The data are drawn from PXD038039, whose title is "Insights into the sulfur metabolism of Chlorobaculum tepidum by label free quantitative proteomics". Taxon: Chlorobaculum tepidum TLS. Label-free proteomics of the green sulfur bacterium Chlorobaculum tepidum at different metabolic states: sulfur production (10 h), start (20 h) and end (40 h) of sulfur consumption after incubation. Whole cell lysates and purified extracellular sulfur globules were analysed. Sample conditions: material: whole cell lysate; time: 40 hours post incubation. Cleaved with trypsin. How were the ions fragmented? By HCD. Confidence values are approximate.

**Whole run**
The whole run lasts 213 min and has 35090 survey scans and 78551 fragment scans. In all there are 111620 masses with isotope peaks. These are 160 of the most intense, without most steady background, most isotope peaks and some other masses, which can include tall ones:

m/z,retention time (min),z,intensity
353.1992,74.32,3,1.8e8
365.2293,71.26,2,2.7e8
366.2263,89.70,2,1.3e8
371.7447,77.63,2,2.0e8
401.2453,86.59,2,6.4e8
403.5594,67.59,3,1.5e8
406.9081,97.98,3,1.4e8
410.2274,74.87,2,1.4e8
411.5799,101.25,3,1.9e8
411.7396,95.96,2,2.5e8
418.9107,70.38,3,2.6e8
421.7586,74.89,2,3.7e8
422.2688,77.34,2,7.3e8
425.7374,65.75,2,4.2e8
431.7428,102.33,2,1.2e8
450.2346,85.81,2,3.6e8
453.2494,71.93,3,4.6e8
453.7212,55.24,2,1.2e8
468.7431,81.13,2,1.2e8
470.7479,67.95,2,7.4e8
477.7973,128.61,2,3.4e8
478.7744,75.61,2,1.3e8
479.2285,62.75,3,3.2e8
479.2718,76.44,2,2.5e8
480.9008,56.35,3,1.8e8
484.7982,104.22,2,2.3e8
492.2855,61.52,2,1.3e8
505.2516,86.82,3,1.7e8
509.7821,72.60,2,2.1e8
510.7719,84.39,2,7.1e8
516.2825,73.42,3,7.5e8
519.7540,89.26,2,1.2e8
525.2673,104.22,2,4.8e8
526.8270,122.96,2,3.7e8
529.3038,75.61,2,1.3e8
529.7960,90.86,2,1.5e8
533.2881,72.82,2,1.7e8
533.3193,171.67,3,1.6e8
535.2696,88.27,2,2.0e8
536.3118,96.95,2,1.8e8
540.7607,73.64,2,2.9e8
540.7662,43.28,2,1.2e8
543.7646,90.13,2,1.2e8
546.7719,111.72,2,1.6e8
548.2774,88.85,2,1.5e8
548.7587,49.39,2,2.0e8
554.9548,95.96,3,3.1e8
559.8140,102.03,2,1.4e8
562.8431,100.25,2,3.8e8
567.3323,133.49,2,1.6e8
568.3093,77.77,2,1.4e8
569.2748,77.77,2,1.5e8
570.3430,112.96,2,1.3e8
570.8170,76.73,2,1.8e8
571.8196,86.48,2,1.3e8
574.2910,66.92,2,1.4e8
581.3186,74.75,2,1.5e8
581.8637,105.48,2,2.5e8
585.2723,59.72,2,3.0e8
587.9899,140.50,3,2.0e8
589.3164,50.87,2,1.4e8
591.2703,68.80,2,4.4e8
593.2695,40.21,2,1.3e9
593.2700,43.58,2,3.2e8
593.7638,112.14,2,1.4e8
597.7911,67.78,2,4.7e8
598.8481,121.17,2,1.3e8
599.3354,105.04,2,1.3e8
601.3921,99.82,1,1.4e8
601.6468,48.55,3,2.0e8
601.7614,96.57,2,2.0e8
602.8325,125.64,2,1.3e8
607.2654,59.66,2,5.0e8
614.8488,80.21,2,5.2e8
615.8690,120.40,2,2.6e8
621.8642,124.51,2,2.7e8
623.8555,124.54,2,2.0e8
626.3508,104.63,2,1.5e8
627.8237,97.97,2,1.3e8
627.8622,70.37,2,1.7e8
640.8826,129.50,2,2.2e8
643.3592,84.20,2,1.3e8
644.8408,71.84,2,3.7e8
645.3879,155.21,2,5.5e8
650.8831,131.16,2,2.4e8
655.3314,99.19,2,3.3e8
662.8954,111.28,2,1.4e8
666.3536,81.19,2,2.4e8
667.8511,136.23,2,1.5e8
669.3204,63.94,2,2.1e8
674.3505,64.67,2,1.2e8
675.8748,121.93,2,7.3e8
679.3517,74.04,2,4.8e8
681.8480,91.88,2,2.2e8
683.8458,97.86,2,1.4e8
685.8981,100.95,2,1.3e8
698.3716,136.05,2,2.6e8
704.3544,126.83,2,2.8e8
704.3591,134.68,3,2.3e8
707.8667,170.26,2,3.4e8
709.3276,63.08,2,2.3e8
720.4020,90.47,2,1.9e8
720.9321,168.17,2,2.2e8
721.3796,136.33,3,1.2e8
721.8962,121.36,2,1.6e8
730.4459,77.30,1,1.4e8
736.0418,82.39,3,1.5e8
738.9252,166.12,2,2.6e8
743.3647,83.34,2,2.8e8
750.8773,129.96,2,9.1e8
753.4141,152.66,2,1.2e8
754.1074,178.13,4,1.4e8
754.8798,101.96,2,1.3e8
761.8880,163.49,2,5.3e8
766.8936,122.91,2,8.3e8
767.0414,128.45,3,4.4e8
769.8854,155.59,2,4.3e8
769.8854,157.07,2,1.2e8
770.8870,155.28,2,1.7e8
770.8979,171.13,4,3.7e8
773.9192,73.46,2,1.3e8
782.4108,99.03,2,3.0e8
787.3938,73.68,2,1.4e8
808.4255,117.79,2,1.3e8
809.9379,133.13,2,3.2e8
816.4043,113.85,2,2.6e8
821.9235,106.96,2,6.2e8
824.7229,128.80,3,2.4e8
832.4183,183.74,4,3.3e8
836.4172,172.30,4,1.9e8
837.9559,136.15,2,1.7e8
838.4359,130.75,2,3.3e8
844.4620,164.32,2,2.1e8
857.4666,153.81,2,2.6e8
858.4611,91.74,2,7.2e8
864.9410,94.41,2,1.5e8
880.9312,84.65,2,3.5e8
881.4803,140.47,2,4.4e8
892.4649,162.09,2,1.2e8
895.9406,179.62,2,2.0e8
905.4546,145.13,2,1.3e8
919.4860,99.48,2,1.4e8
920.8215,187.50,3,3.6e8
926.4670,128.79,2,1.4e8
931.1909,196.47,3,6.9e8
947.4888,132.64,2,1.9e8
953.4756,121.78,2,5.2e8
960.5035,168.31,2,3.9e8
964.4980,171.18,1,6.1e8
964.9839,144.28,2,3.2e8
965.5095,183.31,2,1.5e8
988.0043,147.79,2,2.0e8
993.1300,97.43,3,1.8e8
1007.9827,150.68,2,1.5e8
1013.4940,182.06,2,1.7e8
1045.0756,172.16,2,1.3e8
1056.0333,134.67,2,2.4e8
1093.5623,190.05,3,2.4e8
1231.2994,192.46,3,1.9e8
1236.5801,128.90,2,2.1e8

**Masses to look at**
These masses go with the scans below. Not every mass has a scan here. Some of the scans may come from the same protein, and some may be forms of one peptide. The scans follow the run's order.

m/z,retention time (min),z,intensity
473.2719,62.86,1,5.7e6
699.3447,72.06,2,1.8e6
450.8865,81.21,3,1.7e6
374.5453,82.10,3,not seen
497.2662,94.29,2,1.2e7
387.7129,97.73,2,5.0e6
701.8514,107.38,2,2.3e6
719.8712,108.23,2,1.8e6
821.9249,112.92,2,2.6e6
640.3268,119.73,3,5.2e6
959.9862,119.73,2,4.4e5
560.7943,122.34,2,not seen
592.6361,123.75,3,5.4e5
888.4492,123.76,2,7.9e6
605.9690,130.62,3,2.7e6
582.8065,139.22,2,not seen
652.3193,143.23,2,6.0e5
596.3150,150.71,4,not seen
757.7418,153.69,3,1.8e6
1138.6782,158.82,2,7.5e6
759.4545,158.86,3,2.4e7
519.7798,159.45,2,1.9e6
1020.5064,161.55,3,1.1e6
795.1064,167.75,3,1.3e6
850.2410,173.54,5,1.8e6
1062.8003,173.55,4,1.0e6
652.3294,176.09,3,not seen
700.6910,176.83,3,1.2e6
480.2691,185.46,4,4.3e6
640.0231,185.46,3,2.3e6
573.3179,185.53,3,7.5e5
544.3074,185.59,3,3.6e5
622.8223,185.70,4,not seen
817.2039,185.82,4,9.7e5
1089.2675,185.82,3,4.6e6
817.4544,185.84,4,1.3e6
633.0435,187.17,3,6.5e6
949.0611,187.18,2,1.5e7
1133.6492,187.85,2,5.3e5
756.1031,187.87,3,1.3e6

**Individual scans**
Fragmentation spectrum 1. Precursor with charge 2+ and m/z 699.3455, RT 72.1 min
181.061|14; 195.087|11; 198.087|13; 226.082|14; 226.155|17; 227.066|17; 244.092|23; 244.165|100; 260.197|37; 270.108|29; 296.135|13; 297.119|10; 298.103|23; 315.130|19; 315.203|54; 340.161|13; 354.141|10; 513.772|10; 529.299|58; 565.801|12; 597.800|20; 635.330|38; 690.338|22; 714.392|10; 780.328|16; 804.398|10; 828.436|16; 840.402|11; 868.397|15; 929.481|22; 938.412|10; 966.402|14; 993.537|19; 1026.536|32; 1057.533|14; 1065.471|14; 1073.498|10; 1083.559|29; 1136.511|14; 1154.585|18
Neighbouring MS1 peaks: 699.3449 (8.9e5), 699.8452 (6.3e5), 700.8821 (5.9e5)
Ions assigned:
226.082 → b2-H2O
226.155 → y2-H2O
227.066 → b2-NH3
244.092 → b2
244.165 → y2
297.119 → b3-H2O
298.103 → b3-NH3
315.130 → b3
315.203 → y3
354.141 → b4-H2O
513.772 → y9++
690.338 → parent-H2O++
714.392 → y6
780.328 → b8-H2O
828.436 → y7
929.481 → y8
966.402 → b9-H2O
1026.536 → y9
1065.471 → b10-H2O
1083.559 → y10
1136.511 → b11-H2O
1154.585 → y11
Suggested sequence: QDAGPTNNWVAPK 99%

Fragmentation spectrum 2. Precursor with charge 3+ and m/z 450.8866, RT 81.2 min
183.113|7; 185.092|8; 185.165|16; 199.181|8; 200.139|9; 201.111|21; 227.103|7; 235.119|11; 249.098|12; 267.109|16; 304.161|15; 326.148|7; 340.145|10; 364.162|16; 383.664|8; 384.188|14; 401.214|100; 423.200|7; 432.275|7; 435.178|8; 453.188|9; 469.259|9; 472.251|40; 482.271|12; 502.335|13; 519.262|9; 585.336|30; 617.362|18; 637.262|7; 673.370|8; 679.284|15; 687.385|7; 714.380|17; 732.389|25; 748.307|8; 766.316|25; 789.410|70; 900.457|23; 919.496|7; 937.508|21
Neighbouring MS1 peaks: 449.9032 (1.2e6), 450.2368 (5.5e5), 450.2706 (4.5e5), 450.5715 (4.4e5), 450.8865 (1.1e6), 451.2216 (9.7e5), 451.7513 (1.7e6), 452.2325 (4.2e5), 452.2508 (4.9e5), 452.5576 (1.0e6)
Ions assigned:
185.092 → b2
201.111 → y3++
227.103 → int. PE
249.098 → int. EH-H2O
267.109 → int. EH
304.161 → y2
364.162 → int. PEH
383.664 → b6++
384.188 → y3-NH3
401.214 → y3
435.178 → int. EHW-H2O
453.188 → int. EHW
472.251 → y4
519.262 → y8++
585.336 → y5
679.284 → int. PEHWE
714.380 → y6
748.307 → b6-H2O
766.316 → b6
900.457 → y7
Suggested sequence: SPEHWELAPER 99%
Probably mixed in: LGDDLTIR (2+), giving y4 502.335, y5 617.362, y6 732.389, y7 789.410

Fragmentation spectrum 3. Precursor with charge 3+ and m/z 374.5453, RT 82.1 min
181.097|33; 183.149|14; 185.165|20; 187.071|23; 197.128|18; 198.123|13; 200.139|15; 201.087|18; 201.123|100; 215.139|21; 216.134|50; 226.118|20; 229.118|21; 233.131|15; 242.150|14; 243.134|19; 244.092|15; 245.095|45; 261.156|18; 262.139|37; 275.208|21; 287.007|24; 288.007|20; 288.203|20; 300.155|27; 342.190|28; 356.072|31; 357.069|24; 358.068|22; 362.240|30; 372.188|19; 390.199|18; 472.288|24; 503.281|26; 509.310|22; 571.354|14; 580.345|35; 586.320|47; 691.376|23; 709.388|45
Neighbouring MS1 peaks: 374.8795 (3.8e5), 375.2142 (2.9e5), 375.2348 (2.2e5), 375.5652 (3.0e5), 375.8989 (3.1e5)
Ions assigned:
275.208 → y2
300.155 → b3
362.240 → y3
509.310 → y4
580.345 → y5
691.376 → y6-H2O
709.388 → y6
Suggested sequence: IADLEAFSKK 99%

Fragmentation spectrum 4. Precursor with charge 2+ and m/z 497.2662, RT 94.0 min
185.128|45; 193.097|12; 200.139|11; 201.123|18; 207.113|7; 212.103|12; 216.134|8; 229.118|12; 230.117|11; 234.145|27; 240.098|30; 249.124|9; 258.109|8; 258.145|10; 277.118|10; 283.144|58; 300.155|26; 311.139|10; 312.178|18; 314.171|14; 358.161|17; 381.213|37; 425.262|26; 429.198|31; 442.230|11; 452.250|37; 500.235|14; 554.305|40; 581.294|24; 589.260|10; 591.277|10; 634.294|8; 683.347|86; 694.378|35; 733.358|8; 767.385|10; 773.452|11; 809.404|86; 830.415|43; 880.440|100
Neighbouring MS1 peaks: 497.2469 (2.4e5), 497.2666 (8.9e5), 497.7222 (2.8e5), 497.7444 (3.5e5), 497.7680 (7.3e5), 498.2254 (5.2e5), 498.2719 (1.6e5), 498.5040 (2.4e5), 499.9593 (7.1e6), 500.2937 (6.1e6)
Compared with scan 3, the neutral mass is about 128.10 Da lighter. Recurring here: scan 3's b3. Moved by the same mass: scan 3's y3 to 234.145 (y2 here), y4 to 381.213 (y3 here), y5 to 452.250 (y4 here), y6 to 581.294 (y5 here).
Ions assigned:
185.128 → b2
201.123 → int. DL-CO
216.134 → y2-H2O
229.118 → int. DL
234.145 → y2
300.155 → b3
314.171 → int. LEA
358.161 → int. DLE
381.213 → y3
429.198 → int. ADLE
452.250 → y4
581.294 → y5
694.378 → y6
809.404 → y7
880.440 → y8
Suggested sequence: IADLEAFSK 99%

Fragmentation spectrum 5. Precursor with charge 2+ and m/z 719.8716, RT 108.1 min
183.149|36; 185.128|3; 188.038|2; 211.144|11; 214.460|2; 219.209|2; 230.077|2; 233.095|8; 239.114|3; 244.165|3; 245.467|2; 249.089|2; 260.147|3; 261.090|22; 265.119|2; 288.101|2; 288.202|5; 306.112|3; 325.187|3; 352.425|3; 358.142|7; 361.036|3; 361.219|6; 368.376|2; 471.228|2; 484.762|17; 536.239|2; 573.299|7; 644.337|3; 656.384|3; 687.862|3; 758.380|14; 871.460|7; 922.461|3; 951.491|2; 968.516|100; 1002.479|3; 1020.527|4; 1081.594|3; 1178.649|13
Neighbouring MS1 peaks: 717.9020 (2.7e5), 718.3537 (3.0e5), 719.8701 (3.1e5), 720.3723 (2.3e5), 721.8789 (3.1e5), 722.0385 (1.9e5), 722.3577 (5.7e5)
Ions assigned:
183.149 → int. PI-CO
211.144 → int. PI
233.095 → a2
261.090 → b2
325.187 → int. PIN
358.142 → b3
361.219 → y3
471.228 → b4
484.762 → y9++
573.299 → y5
644.337 → y6
758.380 → y7
871.460 → y8
951.491 → y9-NH3
968.516 → y9
1081.594 → y10
1178.649 → y11
Suggested sequence: MEPIPINAPDSVR 99%

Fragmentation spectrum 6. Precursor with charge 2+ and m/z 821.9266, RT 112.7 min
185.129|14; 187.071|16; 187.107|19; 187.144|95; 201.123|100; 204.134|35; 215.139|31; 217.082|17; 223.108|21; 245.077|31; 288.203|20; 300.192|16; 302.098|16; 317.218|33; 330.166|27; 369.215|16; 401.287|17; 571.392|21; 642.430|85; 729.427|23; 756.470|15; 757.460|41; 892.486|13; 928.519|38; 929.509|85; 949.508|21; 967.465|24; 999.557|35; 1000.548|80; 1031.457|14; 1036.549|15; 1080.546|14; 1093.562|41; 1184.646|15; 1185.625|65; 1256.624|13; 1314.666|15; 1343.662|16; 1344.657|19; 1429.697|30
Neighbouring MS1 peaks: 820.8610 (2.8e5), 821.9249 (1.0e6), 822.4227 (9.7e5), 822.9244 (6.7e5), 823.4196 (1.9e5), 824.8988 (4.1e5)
Ions assigned:
187.107 → y2-NH3
201.123 → b2
204.134 → y2
300.192 → b3
317.218 → y3
369.215 → b4-H2O
729.427 → y8
892.486 → y9
949.508 → y10
1036.549 → y11
1093.562 → y12
1256.624 → y13
1343.662 → y14
1344.657 → y14 13C
Suggested sequence: SIVSYGSGYGGNALLGK 99%

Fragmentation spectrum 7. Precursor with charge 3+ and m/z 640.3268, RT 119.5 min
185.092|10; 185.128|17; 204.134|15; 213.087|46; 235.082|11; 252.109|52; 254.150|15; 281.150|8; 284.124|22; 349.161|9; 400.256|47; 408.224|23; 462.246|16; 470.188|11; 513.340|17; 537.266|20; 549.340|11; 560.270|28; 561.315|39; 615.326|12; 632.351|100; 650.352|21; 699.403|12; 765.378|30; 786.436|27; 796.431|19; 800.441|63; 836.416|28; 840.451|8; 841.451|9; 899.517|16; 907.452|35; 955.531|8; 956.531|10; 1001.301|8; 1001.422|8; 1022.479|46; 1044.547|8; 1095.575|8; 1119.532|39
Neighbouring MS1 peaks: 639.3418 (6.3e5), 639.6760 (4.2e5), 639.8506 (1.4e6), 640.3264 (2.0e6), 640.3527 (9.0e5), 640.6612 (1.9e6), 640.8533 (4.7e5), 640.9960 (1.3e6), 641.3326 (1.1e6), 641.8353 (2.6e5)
Ions assigned:
185.092 → int. PD-CO
204.134 → y2
213.087 → int. PD
235.082 → b2-NH3
252.109 → b2
284.124 → int. APD
349.161 → b3
408.224 → y4
462.246 → b4
470.188 → int. PDAAD
537.266 → y5
549.340 → int. PLVAPA
560.270 → y11++
561.315 → b5
615.326 → b6-NH3
632.351 → b6
650.352 → y6
765.378 → y7
800.441 → b8
836.416 → y8
907.452 → y9
1022.479 → y10
1119.532 → y11
Suggested sequence: NHPLVAPAPDAADLEGFGK 99%

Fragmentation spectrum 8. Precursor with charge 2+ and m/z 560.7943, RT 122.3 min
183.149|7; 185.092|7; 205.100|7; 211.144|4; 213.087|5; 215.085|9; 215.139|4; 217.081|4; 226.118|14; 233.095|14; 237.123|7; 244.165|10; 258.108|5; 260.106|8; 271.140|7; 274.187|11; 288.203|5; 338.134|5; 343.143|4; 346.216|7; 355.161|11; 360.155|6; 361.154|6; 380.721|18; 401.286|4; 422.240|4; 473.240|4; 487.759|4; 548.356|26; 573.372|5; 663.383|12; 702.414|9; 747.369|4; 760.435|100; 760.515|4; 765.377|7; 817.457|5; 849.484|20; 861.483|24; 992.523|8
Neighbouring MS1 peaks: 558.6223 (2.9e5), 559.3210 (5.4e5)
Ions assigned:
185.092 → int. PD-CO
205.100 → int. MT-CO
213.087 → int. PD
215.085 → int. MT-H2O
233.095 → int. MT
260.106 → b3
288.203 → y2
343.143 → b4-H2O
360.155 → int. PDF
361.154 → b4
380.721 → y6++
401.286 → y3
422.240 → y7-H2O++
473.240 → int. PDFI
487.759 → y8-H2O++
548.356 → y4
663.383 → y5
760.435 → y6
861.483 → y7
992.523 → y8
Suggested sequence: GAMTPDFIIR 99%

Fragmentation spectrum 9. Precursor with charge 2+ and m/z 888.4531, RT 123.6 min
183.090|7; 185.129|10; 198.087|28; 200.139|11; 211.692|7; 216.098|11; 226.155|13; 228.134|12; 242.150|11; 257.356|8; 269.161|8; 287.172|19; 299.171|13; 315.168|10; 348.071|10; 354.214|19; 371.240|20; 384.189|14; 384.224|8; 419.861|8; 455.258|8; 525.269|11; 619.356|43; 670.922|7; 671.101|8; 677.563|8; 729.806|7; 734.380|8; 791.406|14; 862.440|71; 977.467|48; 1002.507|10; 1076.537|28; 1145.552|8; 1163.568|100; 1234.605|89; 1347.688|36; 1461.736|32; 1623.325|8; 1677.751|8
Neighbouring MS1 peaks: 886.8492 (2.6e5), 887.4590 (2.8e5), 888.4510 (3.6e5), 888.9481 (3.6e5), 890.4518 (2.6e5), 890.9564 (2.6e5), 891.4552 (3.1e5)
Ions assigned:
185.129 → int. LA
198.087 → b3-H2O
200.139 → int. NL-CO
216.098 → b3
228.134 → int. NL
287.172 → a4
299.171 → int. NLA
315.168 → b4
354.214 → y3-NH3
371.240 → y3
384.224 → int. GVNL
455.258 → y4-NH3
525.269 → b6-NH3
619.356 → y5
734.380 → y6
791.406 → y7
862.440 → y8
977.467 → y9
1076.537 → y10
1145.552 → y11-H2O
1163.568 → y11
1234.605 → y12
1347.688 → y13
1461.736 → y14
Suggested sequence: ASGVNLASVDAGDFTPVR 99%

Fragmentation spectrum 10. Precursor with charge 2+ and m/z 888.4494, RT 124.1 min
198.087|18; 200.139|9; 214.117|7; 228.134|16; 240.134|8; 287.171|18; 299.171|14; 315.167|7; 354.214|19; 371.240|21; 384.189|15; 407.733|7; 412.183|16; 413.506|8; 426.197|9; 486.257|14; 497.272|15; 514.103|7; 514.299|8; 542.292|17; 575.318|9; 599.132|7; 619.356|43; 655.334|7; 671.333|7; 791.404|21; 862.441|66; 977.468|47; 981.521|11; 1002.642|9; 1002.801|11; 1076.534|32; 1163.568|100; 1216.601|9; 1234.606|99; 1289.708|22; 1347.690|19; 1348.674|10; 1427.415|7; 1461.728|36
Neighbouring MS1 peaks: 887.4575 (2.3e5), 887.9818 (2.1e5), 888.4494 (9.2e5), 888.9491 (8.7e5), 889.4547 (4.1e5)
The same precursor as scan 9. The peaks in common include scan 9's y7, y8, y9, y10, y11, y12, y13 and y14.
Ions assigned:
198.087 → b3-H2O
200.139 → int. NL-CO
214.117 → int. VN
228.134 → int. NL
287.171 → a4
299.171 → int. NLA
315.167 → b4
354.214 → y3-NH3
371.240 → y3
412.183 → b5-NH3
514.299 → a6
542.292 → b6
619.356 → y5
791.404 → y7
862.441 → y8
977.468 → y9
1076.534 → y10
1163.568 → y11
1216.601 → y12-H2O
1234.606 → y12
1347.690 → y13
1461.728 → y14
Suggested sequence: ASGVNLASVDAGDFTPVR 99%

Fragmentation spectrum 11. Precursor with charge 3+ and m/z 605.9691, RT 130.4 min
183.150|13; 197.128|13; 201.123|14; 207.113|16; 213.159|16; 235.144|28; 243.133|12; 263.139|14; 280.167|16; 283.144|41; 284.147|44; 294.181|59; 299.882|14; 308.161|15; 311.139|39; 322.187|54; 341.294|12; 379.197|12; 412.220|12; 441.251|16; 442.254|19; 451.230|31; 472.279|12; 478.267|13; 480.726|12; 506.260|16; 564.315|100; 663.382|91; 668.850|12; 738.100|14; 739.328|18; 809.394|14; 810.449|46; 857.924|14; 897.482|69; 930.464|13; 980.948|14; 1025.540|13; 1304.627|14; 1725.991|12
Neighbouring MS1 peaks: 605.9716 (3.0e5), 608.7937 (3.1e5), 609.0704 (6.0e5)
Ions assigned:
213.159 → int. VL
243.133 → int. LE
322.187 → y2
412.220 → int. PGEK
451.230 → y3
564.315 → y4
663.382 → y5
809.394 → y13++
810.449 → y6
857.924 → y14++
897.482 → y7
1025.540 → y8
Suggested sequence: TPGEKDYQSFVLEFR 99%

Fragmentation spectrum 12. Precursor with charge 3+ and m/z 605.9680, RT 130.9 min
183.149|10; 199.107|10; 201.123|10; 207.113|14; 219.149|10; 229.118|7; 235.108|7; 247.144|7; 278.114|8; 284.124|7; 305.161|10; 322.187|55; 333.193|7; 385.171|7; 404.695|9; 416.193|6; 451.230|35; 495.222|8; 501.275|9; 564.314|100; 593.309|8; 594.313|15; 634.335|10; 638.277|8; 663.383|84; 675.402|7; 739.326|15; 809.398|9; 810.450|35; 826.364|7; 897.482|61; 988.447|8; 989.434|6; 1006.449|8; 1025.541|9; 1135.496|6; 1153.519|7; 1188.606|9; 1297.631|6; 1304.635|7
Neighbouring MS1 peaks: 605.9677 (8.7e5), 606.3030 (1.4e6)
The same precursor as scan 11. Shared peaks include that scan's y2, y3, y4, y5, y6, y7, y8 and y13++.
Ions assigned:
199.107 → b2
207.113 → int. SF-CO
219.149 → int. FV-CO
235.108 → int. SF
247.144 → int. FV
284.124 → int. PGE
305.161 → y2-NH3
322.187 → y2
385.171 → b4
451.230 → y3
564.314 → y4
663.383 → y5
809.398 → y13++
810.450 → y6
897.482 → y7
1006.449 → b9
1025.541 → y8
1135.496 → b10-H2O
1153.519 → b10
1188.606 → y9
Suggested sequence: TPGEKDYQSFVLEFR 99%

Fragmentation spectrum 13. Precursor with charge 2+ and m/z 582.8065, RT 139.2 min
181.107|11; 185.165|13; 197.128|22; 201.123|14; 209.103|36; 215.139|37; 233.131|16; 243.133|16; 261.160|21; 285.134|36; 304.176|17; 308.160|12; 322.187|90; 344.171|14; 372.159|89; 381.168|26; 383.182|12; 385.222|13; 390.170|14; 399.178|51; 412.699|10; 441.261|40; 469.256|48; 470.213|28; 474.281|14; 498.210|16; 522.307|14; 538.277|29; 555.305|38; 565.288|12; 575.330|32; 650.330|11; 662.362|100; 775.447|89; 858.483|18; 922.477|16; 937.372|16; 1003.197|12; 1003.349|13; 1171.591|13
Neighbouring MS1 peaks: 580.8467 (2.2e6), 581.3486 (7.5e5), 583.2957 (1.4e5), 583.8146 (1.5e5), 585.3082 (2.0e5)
Ions assigned:
215.139 → a2
243.133 → b2
344.171 → y2-NH3
372.159 → b3-H2O
390.170 → b3
474.281 → y3
575.330 → y4
662.362 → y5
775.447 → y6
858.483 → y7-CH4SO
922.477 → y7
Suggested sequence: ELM[Oxidation]LSTLWR 99%

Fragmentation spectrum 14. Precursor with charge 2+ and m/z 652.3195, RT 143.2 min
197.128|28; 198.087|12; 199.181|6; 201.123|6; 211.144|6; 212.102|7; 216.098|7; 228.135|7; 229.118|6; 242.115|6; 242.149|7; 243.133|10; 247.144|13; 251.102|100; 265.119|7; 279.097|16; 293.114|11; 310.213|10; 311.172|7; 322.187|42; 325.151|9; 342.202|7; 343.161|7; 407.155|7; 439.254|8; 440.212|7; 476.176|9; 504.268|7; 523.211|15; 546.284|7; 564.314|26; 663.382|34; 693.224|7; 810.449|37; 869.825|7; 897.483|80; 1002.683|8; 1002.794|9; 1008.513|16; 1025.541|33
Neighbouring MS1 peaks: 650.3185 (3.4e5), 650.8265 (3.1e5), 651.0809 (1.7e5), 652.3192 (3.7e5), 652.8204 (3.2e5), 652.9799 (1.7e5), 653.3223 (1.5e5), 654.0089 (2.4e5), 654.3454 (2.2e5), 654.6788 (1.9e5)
Compared with scan 12, this peptide measures about 512.26 Da lighter. Recurring here: that scan's y2, y4, y5, y6, y7 and y8.
Ions assigned:
198.087 → int. QS-H2O
216.098 → int. QS
243.133 → int. LE
247.144 → int. FV
251.102 → a2
279.097 → b2
322.187 → y2
342.202 → int. VLE
407.155 → b3
476.176 → b4-H2O
504.268 → y8-H2O++
564.314 → y4
663.382 → y5
810.449 → y6
897.483 → y7
1008.513 → y8-NH3
1025.541 → y8
Suggested sequence: DYQSFVLEFR 99%

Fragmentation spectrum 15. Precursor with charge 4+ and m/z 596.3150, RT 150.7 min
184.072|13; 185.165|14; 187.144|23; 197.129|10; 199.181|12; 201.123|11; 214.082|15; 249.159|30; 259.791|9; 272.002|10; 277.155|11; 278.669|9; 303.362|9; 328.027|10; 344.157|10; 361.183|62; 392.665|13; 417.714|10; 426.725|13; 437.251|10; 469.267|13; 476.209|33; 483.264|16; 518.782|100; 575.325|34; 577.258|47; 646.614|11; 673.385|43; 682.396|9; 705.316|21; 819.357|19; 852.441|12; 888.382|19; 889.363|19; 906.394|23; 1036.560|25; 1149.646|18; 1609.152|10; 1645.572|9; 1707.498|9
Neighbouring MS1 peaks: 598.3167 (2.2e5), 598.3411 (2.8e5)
Ions assigned:
201.123 → int. SL
249.159 → a2
277.155 → b2
344.157 → y3-NH3
361.183 → y3
417.714 → b7-H2O++
426.725 → b7++
476.209 → y4
483.264 → b8++
518.782 → b9++
575.325 → b10++
577.258 → y5
673.385 → b12-H2O++
682.396 → b12++
705.316 → y6
819.357 → y7
852.441 → b7
888.382 → y8-H2O
889.363 → y8-NH3
906.394 → y8
1036.560 → b9
1149.646 → b10
Suggested sequence: YILHTHSLALLTLSNQTDGER 99%

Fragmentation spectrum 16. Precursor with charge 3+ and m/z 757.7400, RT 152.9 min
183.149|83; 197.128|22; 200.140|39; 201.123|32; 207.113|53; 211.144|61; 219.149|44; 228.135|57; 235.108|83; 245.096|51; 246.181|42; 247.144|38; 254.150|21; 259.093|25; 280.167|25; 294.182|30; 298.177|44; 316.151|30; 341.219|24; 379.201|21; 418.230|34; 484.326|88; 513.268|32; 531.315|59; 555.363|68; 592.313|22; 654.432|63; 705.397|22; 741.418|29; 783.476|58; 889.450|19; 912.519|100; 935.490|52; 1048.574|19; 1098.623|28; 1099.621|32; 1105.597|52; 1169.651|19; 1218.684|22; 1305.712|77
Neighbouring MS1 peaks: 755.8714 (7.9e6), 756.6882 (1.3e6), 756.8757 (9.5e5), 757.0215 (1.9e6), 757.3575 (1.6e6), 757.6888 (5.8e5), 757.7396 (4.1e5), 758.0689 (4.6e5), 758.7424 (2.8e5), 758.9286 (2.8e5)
Ions assigned:
219.149 → a2
247.144 → b2
316.151 → int. SVE
484.326 → y4
555.363 → y5
654.432 → y6
783.476 → y7
912.519 → y8
1098.623 → y10
1099.621 → y10 13C
1169.651 → y11
Suggested sequence: VFASAPM[Oxidation]PTAIASVEEVAPIVR 90%

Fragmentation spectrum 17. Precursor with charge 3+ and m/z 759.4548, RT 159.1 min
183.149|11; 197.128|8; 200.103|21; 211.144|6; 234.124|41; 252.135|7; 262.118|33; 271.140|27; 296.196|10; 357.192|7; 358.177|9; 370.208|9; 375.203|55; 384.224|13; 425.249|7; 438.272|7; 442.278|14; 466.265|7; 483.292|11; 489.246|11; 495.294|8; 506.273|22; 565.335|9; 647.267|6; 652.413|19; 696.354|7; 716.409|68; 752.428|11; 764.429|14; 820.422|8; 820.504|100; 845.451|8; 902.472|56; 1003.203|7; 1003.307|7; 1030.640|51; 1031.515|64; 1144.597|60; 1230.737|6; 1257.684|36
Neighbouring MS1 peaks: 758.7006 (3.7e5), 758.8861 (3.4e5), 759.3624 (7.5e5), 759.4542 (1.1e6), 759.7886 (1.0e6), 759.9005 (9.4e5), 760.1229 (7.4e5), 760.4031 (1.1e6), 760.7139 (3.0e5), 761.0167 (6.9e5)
Ions assigned:
200.103 → b2
271.140 → b3
296.196 → int. PVV
370.208 → b4
425.249 → y4-NH3
442.278 → y4
466.265 → b5-NH3
483.292 → b5
495.294 → int. PVVAQ
565.335 → int. PTAPVV
652.413 → y6
752.428 → b8
820.504 → y8
1030.640 → y10
Suggested sequence: AQAVLPTAPVVAQPIPAPLPAVR 90%

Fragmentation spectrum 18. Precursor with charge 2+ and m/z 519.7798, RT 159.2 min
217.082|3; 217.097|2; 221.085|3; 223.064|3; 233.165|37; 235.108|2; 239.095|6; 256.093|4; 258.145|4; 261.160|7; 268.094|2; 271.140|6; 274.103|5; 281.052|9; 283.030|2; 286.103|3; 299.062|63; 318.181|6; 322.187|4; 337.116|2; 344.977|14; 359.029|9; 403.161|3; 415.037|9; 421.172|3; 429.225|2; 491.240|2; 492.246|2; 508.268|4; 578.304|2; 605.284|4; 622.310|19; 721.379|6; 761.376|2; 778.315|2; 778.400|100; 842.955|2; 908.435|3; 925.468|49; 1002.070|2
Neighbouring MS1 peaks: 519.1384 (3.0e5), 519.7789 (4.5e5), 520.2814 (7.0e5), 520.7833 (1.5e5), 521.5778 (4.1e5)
Ions assigned:
233.165 → a2
261.160 → b2
271.140 → int. GVN
318.181 → b3
322.187 → y2
491.240 → y3-NH3
508.268 → y3
605.284 → y4-NH3
622.310 → y4
721.379 → y5
761.376 → y6-NH3
778.400 → y6
908.435 → y7-NH3
925.468 → y7
Suggested sequence: IFGVNWFR 99%

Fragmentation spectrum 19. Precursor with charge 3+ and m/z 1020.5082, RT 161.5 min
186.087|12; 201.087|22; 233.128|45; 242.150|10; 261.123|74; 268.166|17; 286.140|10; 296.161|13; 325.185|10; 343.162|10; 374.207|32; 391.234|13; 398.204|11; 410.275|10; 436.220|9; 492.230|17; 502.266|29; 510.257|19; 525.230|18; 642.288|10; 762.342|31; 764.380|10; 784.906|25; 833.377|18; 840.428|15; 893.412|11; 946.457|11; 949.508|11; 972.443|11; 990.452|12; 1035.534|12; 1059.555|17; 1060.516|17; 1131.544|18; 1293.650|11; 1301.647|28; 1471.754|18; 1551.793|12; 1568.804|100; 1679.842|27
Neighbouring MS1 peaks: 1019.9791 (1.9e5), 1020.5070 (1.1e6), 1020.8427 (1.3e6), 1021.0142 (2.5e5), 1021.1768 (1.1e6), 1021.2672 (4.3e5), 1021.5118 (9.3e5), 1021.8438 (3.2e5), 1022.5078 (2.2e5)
Ions assigned:
186.087 → int. GQ
201.087 → b2
233.128 → int. PY-CO
242.150 → int. IQ
261.123 → int. PY
268.166 → int. PGL
286.140 → int. LGD
296.161 → b3-H2O
325.185 → int. QVP
343.162 → int. LGDG
374.207 → int. PYI
502.266 → int. PYIQ
510.257 → y4
525.230 → b6-H2O
762.342 → y6
784.906 → y15++
833.377 → y7
840.428 → y16-NH3++
946.457 → y8
972.443 → b10-H2O
990.452 → b10
1035.534 → y19++
1131.544 → y10
1301.647 → y12
1471.754 → y14
1568.804 → y15
1679.842 → y16-NH3
Suggested sequence: EALGDGYGQVPYIQPGLGLANLAHDAYEK 90%

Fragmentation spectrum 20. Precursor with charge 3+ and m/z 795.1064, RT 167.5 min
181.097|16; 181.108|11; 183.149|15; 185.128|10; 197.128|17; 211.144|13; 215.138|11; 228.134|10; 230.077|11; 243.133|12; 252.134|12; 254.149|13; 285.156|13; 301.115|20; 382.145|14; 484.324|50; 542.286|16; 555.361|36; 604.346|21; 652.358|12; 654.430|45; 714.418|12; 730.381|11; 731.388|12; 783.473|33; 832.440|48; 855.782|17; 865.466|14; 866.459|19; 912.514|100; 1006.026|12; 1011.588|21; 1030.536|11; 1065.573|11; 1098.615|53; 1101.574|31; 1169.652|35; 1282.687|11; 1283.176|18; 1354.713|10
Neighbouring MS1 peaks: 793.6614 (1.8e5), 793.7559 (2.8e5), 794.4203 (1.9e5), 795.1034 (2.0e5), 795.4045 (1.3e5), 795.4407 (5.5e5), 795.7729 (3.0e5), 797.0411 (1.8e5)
Against scan 16, the neutral mass is about 112.10 Da heavier. Recurring here: that scan's y4, y5, y6, y7, y8, y10 and y11.
Ions assigned:
185.128 → int. AI
211.144 → b2-NH3
484.324 → y4
542.286 → b11-H2O++
555.361 → y5
604.346 → b6
654.430 → y6
783.473 → y7
832.440 → b8
912.514 → y8
1011.588 → y9
1030.536 → b10
1098.615 → y10
1101.574 → b11
1169.652 → y11
1354.713 → b14-H2O
Suggested sequence: KVFASAPMPTAIASVEEVAPIVR 99%

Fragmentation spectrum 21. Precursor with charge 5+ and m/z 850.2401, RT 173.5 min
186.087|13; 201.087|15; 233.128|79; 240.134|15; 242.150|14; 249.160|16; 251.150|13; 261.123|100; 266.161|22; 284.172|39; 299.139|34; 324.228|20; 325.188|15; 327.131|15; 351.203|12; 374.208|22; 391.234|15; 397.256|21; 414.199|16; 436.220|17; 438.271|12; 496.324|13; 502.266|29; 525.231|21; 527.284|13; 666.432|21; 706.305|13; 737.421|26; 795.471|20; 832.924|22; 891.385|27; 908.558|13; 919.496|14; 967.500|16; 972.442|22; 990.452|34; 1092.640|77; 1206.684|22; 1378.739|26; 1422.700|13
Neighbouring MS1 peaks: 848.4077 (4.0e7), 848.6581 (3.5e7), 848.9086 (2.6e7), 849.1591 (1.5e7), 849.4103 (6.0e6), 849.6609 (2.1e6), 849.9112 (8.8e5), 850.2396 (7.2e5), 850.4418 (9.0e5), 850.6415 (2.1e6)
Relative to scan 19, the neutral mass is about 1187.66 Da heavier. The peaks in common include that scan's b2 and b10. Shifted by that mass, divided by the ion's charge: that scan's y15++ to 1378.739 (y26++ here).
Ions assigned:
186.087 → int. GQ
201.087 → b2
233.128 → int. PY-CO
242.150 → int. IQ
251.150 → int. LH
261.123 → int. PY
266.161 → y2-H2O
284.172 → y2
325.188 → int. QVP
374.208 → int. PYI
397.256 → y3
438.271 → int. PGLGL
496.324 → y4
502.266 → int. PYIQ
525.231 → b6-H2O
666.432 → y6
706.305 → b7
795.471 → y7
891.385 → b9
908.558 → y8
919.496 → y26+++
972.442 → b10-H2O
990.452 → b10
1092.640 → y10
1206.684 → y11
1378.739 → y26++
Suggested sequence: EALGDGYGQVPYIQPGLGLANLAHDAYEKNPSIEGLVLHK 90%

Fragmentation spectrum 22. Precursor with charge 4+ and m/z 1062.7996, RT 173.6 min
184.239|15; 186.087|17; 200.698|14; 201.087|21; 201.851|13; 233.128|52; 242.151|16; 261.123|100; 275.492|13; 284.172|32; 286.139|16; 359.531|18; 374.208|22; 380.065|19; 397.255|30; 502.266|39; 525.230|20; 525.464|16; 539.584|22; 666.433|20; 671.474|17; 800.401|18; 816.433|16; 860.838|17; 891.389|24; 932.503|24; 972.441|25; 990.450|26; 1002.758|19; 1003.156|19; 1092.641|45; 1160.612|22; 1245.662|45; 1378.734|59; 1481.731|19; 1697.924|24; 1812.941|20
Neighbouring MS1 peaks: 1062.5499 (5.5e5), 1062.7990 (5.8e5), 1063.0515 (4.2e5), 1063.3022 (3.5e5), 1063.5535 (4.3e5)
Ions assigned:
201.087 → b2
242.151 → int. ALG
284.172 → y2
286.139 → int. LGD
374.208 → int. PYI
397.255 → y3
502.266 → int. PYIQ
525.230 → b6-H2O
666.433 → y6
891.389 → b9
972.441 → b10-H2O
990.450 → b10
1092.641 → y10
1378.734 → y26++
1697.924 → y15
1812.941 → y16
Suggested sequence: EALGDGYGQVPYIQPGLGLANLAHDAYEKNPSIEGLVLHK via the M+1 peak 85%

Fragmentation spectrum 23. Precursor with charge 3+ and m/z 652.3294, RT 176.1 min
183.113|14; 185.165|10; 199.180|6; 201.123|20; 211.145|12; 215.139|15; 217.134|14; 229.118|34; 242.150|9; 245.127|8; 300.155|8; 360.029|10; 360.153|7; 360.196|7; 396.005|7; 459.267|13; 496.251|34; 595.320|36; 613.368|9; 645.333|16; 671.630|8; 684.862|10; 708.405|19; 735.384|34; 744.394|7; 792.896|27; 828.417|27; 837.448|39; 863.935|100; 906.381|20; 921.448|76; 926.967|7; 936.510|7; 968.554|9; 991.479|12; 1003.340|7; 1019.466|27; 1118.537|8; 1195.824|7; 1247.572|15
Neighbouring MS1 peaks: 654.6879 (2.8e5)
Ions assigned:
201.123 → a2
229.118 → b2
245.127 → y2-NH3
300.155 → b3
496.251 → y4
595.320 → y5
684.862 → y12++
708.405 → y6
735.384 → y13++
792.896 → y14++
828.417 → y15++
837.448 → y7
863.935 → y16++
906.381 → b9
921.448 → y17++
936.510 → y8
1019.466 → b10
1118.537 → b11
1247.572 → b12
Suggested sequence: IDAADTPAELVELVYASR plus a sodium ion in place of a proton (+21.982 Da), site not determined 90%

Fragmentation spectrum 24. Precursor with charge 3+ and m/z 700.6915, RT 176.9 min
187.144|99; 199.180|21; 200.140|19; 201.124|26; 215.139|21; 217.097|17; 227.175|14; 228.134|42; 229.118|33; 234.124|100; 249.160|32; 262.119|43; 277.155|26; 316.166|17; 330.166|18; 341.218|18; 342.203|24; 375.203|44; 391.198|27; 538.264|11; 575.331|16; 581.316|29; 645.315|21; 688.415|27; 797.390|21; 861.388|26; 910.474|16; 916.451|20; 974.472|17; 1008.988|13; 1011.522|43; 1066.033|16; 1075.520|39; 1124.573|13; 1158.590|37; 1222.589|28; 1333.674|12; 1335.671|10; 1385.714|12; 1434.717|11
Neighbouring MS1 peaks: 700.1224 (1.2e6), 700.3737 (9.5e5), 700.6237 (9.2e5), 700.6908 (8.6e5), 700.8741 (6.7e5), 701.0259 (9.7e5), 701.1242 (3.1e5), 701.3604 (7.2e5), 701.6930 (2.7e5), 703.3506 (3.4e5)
Ions assigned:
234.124 → a2
262.119 → b2
341.218 → int. LNL
375.203 → b3
391.198 → int. YLN
538.264 → b4
581.316 → y5-CH4SO
645.315 → y5
797.390 → y7-CH4SO
861.388 → y7
910.474 → y8-CH4SO
974.472 → y8
1011.522 → y9-CH4SO
1075.520 → y9
1158.590 → y10-CH4SO
1222.589 → y10
1335.671 → y11
1385.714 → y12-CH4SO
Suggested sequence: NFLYLNLFTLTDHM[Oxidation]VSR 99%
Probably mixed in: TIDLLILNAPYHTAHSFSDLPVGFR (4+), giving b2 215.139, b3 330.166, y5 575.331, y6 688.415, y10 1124.573

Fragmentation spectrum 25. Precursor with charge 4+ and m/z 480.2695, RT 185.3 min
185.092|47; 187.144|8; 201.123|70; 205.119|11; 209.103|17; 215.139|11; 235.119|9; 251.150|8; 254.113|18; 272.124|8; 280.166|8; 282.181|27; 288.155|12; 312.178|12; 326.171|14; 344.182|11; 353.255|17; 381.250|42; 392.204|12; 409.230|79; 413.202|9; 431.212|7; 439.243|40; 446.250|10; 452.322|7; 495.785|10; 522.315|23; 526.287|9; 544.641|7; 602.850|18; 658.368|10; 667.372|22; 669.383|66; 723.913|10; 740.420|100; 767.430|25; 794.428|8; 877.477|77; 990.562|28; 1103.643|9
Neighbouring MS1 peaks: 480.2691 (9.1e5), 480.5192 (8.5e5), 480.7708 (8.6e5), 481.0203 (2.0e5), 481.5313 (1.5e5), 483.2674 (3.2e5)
Ions assigned:
185.092 → int. SP
187.144 → int. TL-CO
201.123 → b2
205.119 → y3++
209.103 → int. HA
215.139 → int. TL
235.119 → int. PH
251.150 → int. LH
254.113 → int. SPS-H2O
272.124 → int. SPS
288.155 → b3
312.178 → y2
326.171 → int. IET-H2O
344.182 → int. IET
392.204 → y3-NH3
409.230 → y3
431.212 → int. SIET
439.243 → y7++
495.785 → y8++
522.315 → y4
602.850 → y10++
658.368 → y11-H2O++
667.372 → y11++
669.383 → y5
723.913 → y12++
740.420 → y6
767.430 → y13++
877.477 → y7
990.562 → y8
1103.643 → y9
Suggested sequence: SLSPSIETLLHAFLPHR 99%

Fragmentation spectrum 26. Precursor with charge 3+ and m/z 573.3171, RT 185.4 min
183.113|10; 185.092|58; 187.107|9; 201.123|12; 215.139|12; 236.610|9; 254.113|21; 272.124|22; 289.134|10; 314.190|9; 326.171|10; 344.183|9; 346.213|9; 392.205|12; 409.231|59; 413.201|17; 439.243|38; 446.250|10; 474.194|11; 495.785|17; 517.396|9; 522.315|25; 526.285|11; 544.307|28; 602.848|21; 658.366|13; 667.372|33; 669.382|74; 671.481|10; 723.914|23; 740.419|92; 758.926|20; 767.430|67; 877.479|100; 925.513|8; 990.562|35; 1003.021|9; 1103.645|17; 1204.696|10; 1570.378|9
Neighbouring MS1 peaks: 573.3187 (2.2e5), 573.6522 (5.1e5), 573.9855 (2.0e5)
Relative to scan 25, the neutral mass is about 200.12 Da lighter. The peaks in common include scan 25's y7++, y8, y8++, y9, y10++, y11++, y12++ and y13++.
Ions assigned:
183.113 → int. SI-H2O
185.092 → b2
201.123 → int. SI
215.139 → int. TL
254.113 → b3-H2O
272.124 → b3
326.171 → int. IET-H2O
344.183 → int. IET
392.205 → y3-NH3
409.231 → y3
439.243 → y7++
495.785 → y8++
522.315 → y4
544.307 → y14+++
602.848 → y10++
658.366 → y11-H2O++
667.372 → y11++
669.382 → y5
723.914 → y12++
740.419 → y6
767.430 → y13++
877.479 → y7
990.562 → y8
1103.645 → y9
1204.696 → y10
Suggested sequence: SPSIETLLHAFLPHR 99%

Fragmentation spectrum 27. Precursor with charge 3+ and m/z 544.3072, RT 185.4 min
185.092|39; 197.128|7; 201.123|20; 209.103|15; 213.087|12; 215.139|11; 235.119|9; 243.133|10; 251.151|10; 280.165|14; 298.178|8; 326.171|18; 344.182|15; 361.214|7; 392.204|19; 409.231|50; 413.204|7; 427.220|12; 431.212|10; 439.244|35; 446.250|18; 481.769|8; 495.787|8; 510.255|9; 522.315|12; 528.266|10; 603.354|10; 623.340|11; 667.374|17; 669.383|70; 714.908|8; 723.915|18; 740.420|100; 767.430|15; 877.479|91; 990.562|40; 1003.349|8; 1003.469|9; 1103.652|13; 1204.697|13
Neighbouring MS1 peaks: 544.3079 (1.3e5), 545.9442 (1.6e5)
Relative to scan 26, the neutral mass is about 87.03 Da lighter. The peaks in common include scan 26's y7++, y8, y8++, y9, y10, y11++, y12++ and y13++. Moved by the same mass: that scan's b3 to 185.092 (b2 here).
Ions assigned:
185.092 → b2
197.128 → int. TL-H2O
201.123 → int. SI
209.103 → int. HA
215.139 → int. TL
235.119 → int. PH
243.133 → int. IE
251.151 → int. LH
280.165 → b3-H2O
298.178 → b3
326.171 → int. IET-H2O
344.182 → int. IET
392.204 → y3-NH3
409.231 → y3
427.220 → b4
431.212 → int. SIET
439.244 → y7++
446.250 → b8++
481.769 → b9++
495.787 → y8++
510.255 → b5-H2O
522.315 → y4
528.266 → b5
623.340 → b6-H2O
667.374 → y11++
669.383 → y5
714.908 → y12-H2O++
723.915 → y12++
740.420 → y6
767.430 → y13++
877.479 → y7
990.562 → y8
1103.652 → y9
1204.697 → y10
Suggested sequence: PSIETLLHAFLPHR 99%

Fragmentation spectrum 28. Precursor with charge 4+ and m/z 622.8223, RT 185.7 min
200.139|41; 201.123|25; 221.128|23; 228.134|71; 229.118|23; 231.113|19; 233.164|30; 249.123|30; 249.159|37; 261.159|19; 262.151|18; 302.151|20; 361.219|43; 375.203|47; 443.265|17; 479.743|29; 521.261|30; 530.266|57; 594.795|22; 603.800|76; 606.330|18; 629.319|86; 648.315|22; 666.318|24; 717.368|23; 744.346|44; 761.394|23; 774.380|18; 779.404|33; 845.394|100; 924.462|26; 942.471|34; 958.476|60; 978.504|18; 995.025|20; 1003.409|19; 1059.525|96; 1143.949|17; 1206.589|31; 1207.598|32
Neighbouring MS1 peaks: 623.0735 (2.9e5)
Ions assigned:
200.139 → int. LN-CO
228.134 → int. LN
233.164 → int. FL-CO
249.123 → a2
261.159 → int. FL
262.151 → y2
361.219 → y3
375.203 → int. NFL
479.743 → y8++
521.261 → y9-H2O++
530.266 → y9++
594.795 → y10-H2O++
603.800 → y10++
629.319 → y5
648.315 → b5-H2O
666.318 → b5
717.368 → y12++
744.346 → y6
761.394 → b6-H2O
779.404 → b6
845.394 → y7
924.462 → b7-H2O
942.471 → b7
958.476 → y8
1059.525 → y9
1206.589 → y10
1207.598 → y10 13C
Suggested sequence: EFKNFLYLNLFTLTDHMVSR 99%

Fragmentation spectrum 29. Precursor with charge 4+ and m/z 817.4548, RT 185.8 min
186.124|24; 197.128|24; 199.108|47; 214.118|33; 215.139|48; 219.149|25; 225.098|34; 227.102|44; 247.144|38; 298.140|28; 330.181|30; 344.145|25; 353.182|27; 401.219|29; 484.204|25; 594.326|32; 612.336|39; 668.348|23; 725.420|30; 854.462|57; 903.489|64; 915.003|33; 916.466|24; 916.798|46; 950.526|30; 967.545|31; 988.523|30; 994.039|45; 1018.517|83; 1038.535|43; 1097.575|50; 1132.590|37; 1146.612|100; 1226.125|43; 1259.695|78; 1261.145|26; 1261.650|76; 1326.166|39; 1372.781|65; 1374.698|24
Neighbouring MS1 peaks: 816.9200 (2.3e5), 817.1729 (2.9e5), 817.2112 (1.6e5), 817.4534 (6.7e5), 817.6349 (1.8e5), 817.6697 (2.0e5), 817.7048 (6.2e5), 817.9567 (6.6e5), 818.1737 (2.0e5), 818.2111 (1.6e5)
Ions assigned:
186.124 → y3-H2O++
214.118 → int. VN
215.139 → a2
344.145 → int. DEV
353.182 → b3-H2O
594.326 → b5-H2O
612.336 → b5
725.420 → b6
854.462 → b7
903.489 → y8
915.003 → y16++
950.526 → y17++
967.545 → b8
994.039 → y18++
1018.517 → y9
1146.612 → y10
1259.695 → y11
1372.781 → y12
Suggested sequence: EIQQLIEIVNVSALDEVIIKDGQSEITLR via the M+1 peak 90%

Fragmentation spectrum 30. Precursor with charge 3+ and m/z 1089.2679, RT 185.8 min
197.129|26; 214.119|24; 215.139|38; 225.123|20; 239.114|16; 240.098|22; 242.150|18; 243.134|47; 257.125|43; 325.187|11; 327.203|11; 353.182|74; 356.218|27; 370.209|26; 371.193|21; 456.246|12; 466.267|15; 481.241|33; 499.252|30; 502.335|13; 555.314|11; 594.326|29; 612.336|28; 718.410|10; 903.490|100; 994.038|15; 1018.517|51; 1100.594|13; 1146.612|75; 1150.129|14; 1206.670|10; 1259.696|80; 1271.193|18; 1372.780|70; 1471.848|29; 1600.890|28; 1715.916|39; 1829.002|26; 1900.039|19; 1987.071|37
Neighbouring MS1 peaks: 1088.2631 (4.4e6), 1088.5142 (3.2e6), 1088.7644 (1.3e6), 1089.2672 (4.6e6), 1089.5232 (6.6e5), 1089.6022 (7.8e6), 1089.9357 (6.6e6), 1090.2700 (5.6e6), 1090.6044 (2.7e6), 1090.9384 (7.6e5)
Ions assigned:
214.119 → int. VN
215.139 → a2
225.123 → b2-H2O
242.150 → int. IQ
243.134 → b2
257.125 → int. QQ
327.203 → int. IVN
353.182 → b3-H2O
356.218 → int. LIE
370.209 → int. IQQ
371.193 → b3
456.246 → int. EIVN
481.241 → b4-H2O
499.252 → b4
502.335 → y4
594.326 → b5-H2O
612.336 → b5
718.410 → y6
903.490 → y8
994.038 → y18++
1018.517 → y9
1100.594 → y20++
1146.612 → y10
1150.129 → y21++
1206.670 → y22++
1259.696 → y11
1271.193 → y23++
1372.780 → y12
1471.848 → y13
1600.890 → y14
1715.916 → y15
1829.002 → y16
1900.039 → y17
1987.071 → y18
Suggested sequence: EIQQLIEIVNVSALDEVIIKDGQSEITLR 99%

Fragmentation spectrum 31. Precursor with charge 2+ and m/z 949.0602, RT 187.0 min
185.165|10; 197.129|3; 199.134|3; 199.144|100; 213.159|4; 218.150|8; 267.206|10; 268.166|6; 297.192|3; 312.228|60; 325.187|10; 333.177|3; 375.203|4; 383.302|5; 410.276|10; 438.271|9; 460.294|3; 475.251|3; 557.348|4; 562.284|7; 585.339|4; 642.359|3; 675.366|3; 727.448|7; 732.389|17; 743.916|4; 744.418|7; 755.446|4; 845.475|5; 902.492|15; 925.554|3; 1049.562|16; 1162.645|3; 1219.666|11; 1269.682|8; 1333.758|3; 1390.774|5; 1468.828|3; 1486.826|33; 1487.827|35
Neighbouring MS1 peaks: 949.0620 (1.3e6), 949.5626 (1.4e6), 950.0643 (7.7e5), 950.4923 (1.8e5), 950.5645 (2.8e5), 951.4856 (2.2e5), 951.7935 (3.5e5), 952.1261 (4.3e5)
Ions assigned:
185.165 → int. VL-CO
197.129 → int. VP
199.144 → b2
213.159 → int. VL
218.150 → y2
268.166 → int. PGL
312.228 → b3
325.187 → int. PGLG
333.177 → y3
375.203 → int. GLFG
438.271 → int. PGLGL
475.251 → y5
562.284 → y6
585.339 → int. PGLGLF
675.366 → y7
732.389 → y8
743.916 → y16++
744.418 → y16++ 13C
845.475 → y9
902.492 → y10
1049.562 → y11
1162.645 → y12
1219.666 → y13
1486.826 → y16
1487.827 → y16 13C
Suggested sequence: VVLVPGLGLFGLGLSAADAK 99%

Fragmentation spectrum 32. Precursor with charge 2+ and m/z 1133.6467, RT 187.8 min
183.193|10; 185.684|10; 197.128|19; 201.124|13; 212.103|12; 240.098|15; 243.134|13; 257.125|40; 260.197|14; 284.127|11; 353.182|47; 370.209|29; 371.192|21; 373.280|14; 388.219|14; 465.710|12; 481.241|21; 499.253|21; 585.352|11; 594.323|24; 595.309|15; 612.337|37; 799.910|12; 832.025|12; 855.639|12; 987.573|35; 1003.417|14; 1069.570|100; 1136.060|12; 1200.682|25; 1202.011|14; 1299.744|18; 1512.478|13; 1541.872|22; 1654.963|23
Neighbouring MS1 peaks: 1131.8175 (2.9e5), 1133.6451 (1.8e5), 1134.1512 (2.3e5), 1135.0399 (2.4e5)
Against scan 30, the neutral mass is about 999.50 Da lighter. The peaks in common include that scan's b2, b3, b4 and b5. Shifted by that mass: that scan's y11 to 260.197 (y2 here), y12 to 373.280 (y3 here), y18 to 987.573 (y9 here).
Ions assigned:
243.134 → b2
257.125 → int. QQ
260.197 → y2
353.182 → b3-H2O
370.209 → int. IQQ
371.192 → b3
373.280 → y3
481.241 → b4-H2O
499.253 → b4
594.323 → b5-H2O
595.309 → b5-NH3
612.337 → b5
987.573 → y9
1200.682 → y11
1299.744 → y12
1541.872 → y14
1654.963 → y15
Suggested sequence: EIQQLIEIVNVSALDEVIIK 99%

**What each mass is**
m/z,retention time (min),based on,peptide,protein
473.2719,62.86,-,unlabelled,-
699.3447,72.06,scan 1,QDAGPTNNWVAPK,pckG
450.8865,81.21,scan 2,SPEHWELAPER,pckG
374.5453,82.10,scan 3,IADLEAFSKK,"Oxidoreductase, short-chain dehydrogenase/reductase family (Q8KBL2)"
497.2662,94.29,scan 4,IADLEAFSK,"Oxidoreductase, short-chain dehydrogenase/reductase family (Q8KBL2)"
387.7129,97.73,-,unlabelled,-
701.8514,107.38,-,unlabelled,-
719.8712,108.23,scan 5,MEPIPINAPDSVR,pckG
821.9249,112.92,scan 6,SIVSYGSGYGGNALLGK,pckG
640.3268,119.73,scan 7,NHPLVAPAPDAADLEGFGK,"Oxidoreductase, short-chain dehydrogenase/reductase family (Q8KBL2)"
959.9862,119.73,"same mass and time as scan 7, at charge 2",NHPLVAPAPDAADLEGFGK,"Oxidoreductase, short-chain dehydrogenase/reductase family (Q8KBL2)"
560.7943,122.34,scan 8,GAMTPDFIIR,"Oxidoreductase, short-chain dehydrogenase/reductase family (Q8KBL2)"
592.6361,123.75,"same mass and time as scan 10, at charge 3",ASGVNLASVDAGDFTPVR,"Oxidoreductase, short-chain dehydrogenase/reductase family (Q8KBL2)"
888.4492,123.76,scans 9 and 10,ASGVNLASVDAGDFTPVR,"Oxidoreductase, short-chain dehydrogenase/reductase family (Q8KBL2)"
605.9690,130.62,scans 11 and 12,TPGEKDYQSFVLEFR,"Oxidoreductase, short-chain dehydrogenase/reductase family (Q8KBL2)"
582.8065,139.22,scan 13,ELM[Oxidation]LSTLWR,pckG
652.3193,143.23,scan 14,DYQSFVLEFR,"Oxidoreductase, short-chain dehydrogenase/reductase family (Q8KBL2)"
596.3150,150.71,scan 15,YILHTHSLALLTLSNQTDGER,"Oxidoreductase, short-chain dehydrogenase/reductase family (Q8KBL2)"
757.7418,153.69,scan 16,VFASAPM[Oxidation]PTAIASVEEVAPIVR,"Oxidoreductase, short-chain dehydrogenase/reductase family (Q8KBL2)"
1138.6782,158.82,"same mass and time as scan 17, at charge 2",AQAVLPTAPVVAQPIPAPLPAVR,accB
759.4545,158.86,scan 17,AQAVLPTAPVVAQPIPAPLPAVR,accB
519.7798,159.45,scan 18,IFGVNWFR,pckG
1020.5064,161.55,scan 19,EALGDGYGQVPYIQPGLGLANLAHDAYEK,"Oxidoreductase, short-chain dehydrogenase/reductase family (Q8KBL2)"
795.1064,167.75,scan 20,KVFASAPMPTAIASVEEVAPIVR,"Oxidoreductase, short-chain dehydrogenase/reductase family (Q8KBL2)"
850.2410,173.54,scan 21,EALGDGYGQVPYIQPGLGLANLAHDAYEKNPSIEGLVLHK,"Oxidoreductase, short-chain dehydrogenase/reductase family (Q8KBL2)"
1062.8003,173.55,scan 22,EALGDGYGQVPYIQPGLGLANLAHDAYEKNPSIEGLVLHK via the M+1 peak,"Oxidoreductase, short-chain dehydrogenase/reductase family (Q8KBL2)"
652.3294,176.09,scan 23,"IDAADTPAELVELVYASR, carrying a sodium ion in place of a proton (+21.982 Da) at an undetermined site","Oxidoreductase, short-chain dehydrogenase/reductase family (Q8KBL2)"
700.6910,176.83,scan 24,NFLYLNLFTLTDHM[Oxidation]VSR,"Oxidoreductase, short-chain dehydrogenase/reductase family (Q8KBL2)"
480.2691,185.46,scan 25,SLSPSIETLLHAFLPHR,"Oxidoreductase, short-chain dehydrogenase/reductase family (Q8KBL2)"
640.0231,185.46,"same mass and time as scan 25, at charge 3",SLSPSIETLLHAFLPHR,"Oxidoreductase, short-chain dehydrogenase/reductase family (Q8KBL2)"
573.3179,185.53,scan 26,SPSIETLLHAFLPHR,"Oxidoreductase, short-chain dehydrogenase/reductase family (Q8KBL2)"
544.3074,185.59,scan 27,PSIETLLHAFLPHR,"Oxidoreductase, short-chain dehydrogenase/reductase family (Q8KBL2)"
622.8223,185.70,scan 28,EFKNFLYLNLFTLTDHMVSR,"Oxidoreductase, short-chain dehydrogenase/reductase family (Q8KBL2)"
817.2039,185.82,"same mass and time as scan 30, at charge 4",EIQQLIEIVNVSALDEVIIKDGQSEITLR,accB
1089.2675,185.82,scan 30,EIQQLIEIVNVSALDEVIIKDGQSEITLR,accB
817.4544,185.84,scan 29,EIQQLIEIVNVSALDEVIIKDGQSEITLR via the M+1 peak,accB
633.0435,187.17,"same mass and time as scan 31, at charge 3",VVLVPGLGLFGLGLSAADAK,"Oxidoreductase, short-chain dehydrogenase/reductase family (Q8KBL2)"
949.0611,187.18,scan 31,VVLVPGLGLFGLGLSAADAK,"Oxidoreductase, short-chain dehydrogenase/reductase family (Q8KBL2)"
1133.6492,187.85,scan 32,EIQQLIEIVNVSALDEVIIK,accB
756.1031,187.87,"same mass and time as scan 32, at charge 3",EIQQLIEIVNVSALDEVIIK,accB

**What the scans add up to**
- Scans 1, 2, 5, 6, 13 and 18: 6 peptides of Phosphoenolpyruvate carboxykinase [GTP] (pckG, Q8KAD1). These scans cover residues 1-13, 92-104, 210-226, 493-500 and 597-616 of its 621 residues.
- Scans 3, 4, 7, 8, 9, 10, 11, 12, 14, 15, 16, 19, 20, 21, 22, 23, 24, 25, 26, 27, 28 and 31: 19 peptides of Oxidoreductase, short-chain dehydrogenase/reductase family (CT1774, Q8KBL2). These scans cover residues 6-23, 60-77, 106-163, 167-206, 240-262, 270-284, 295-314, 317-335 and 372-391 of its 694 residues.
- Scans 17, 29, 30 and 32: 3 peptides of Biotin carboxyl carrier protein of acetyl-CoA carboxylase (accB, Q8KG12). These scans cover residues 5-33 and 39-61 of its 157 residues.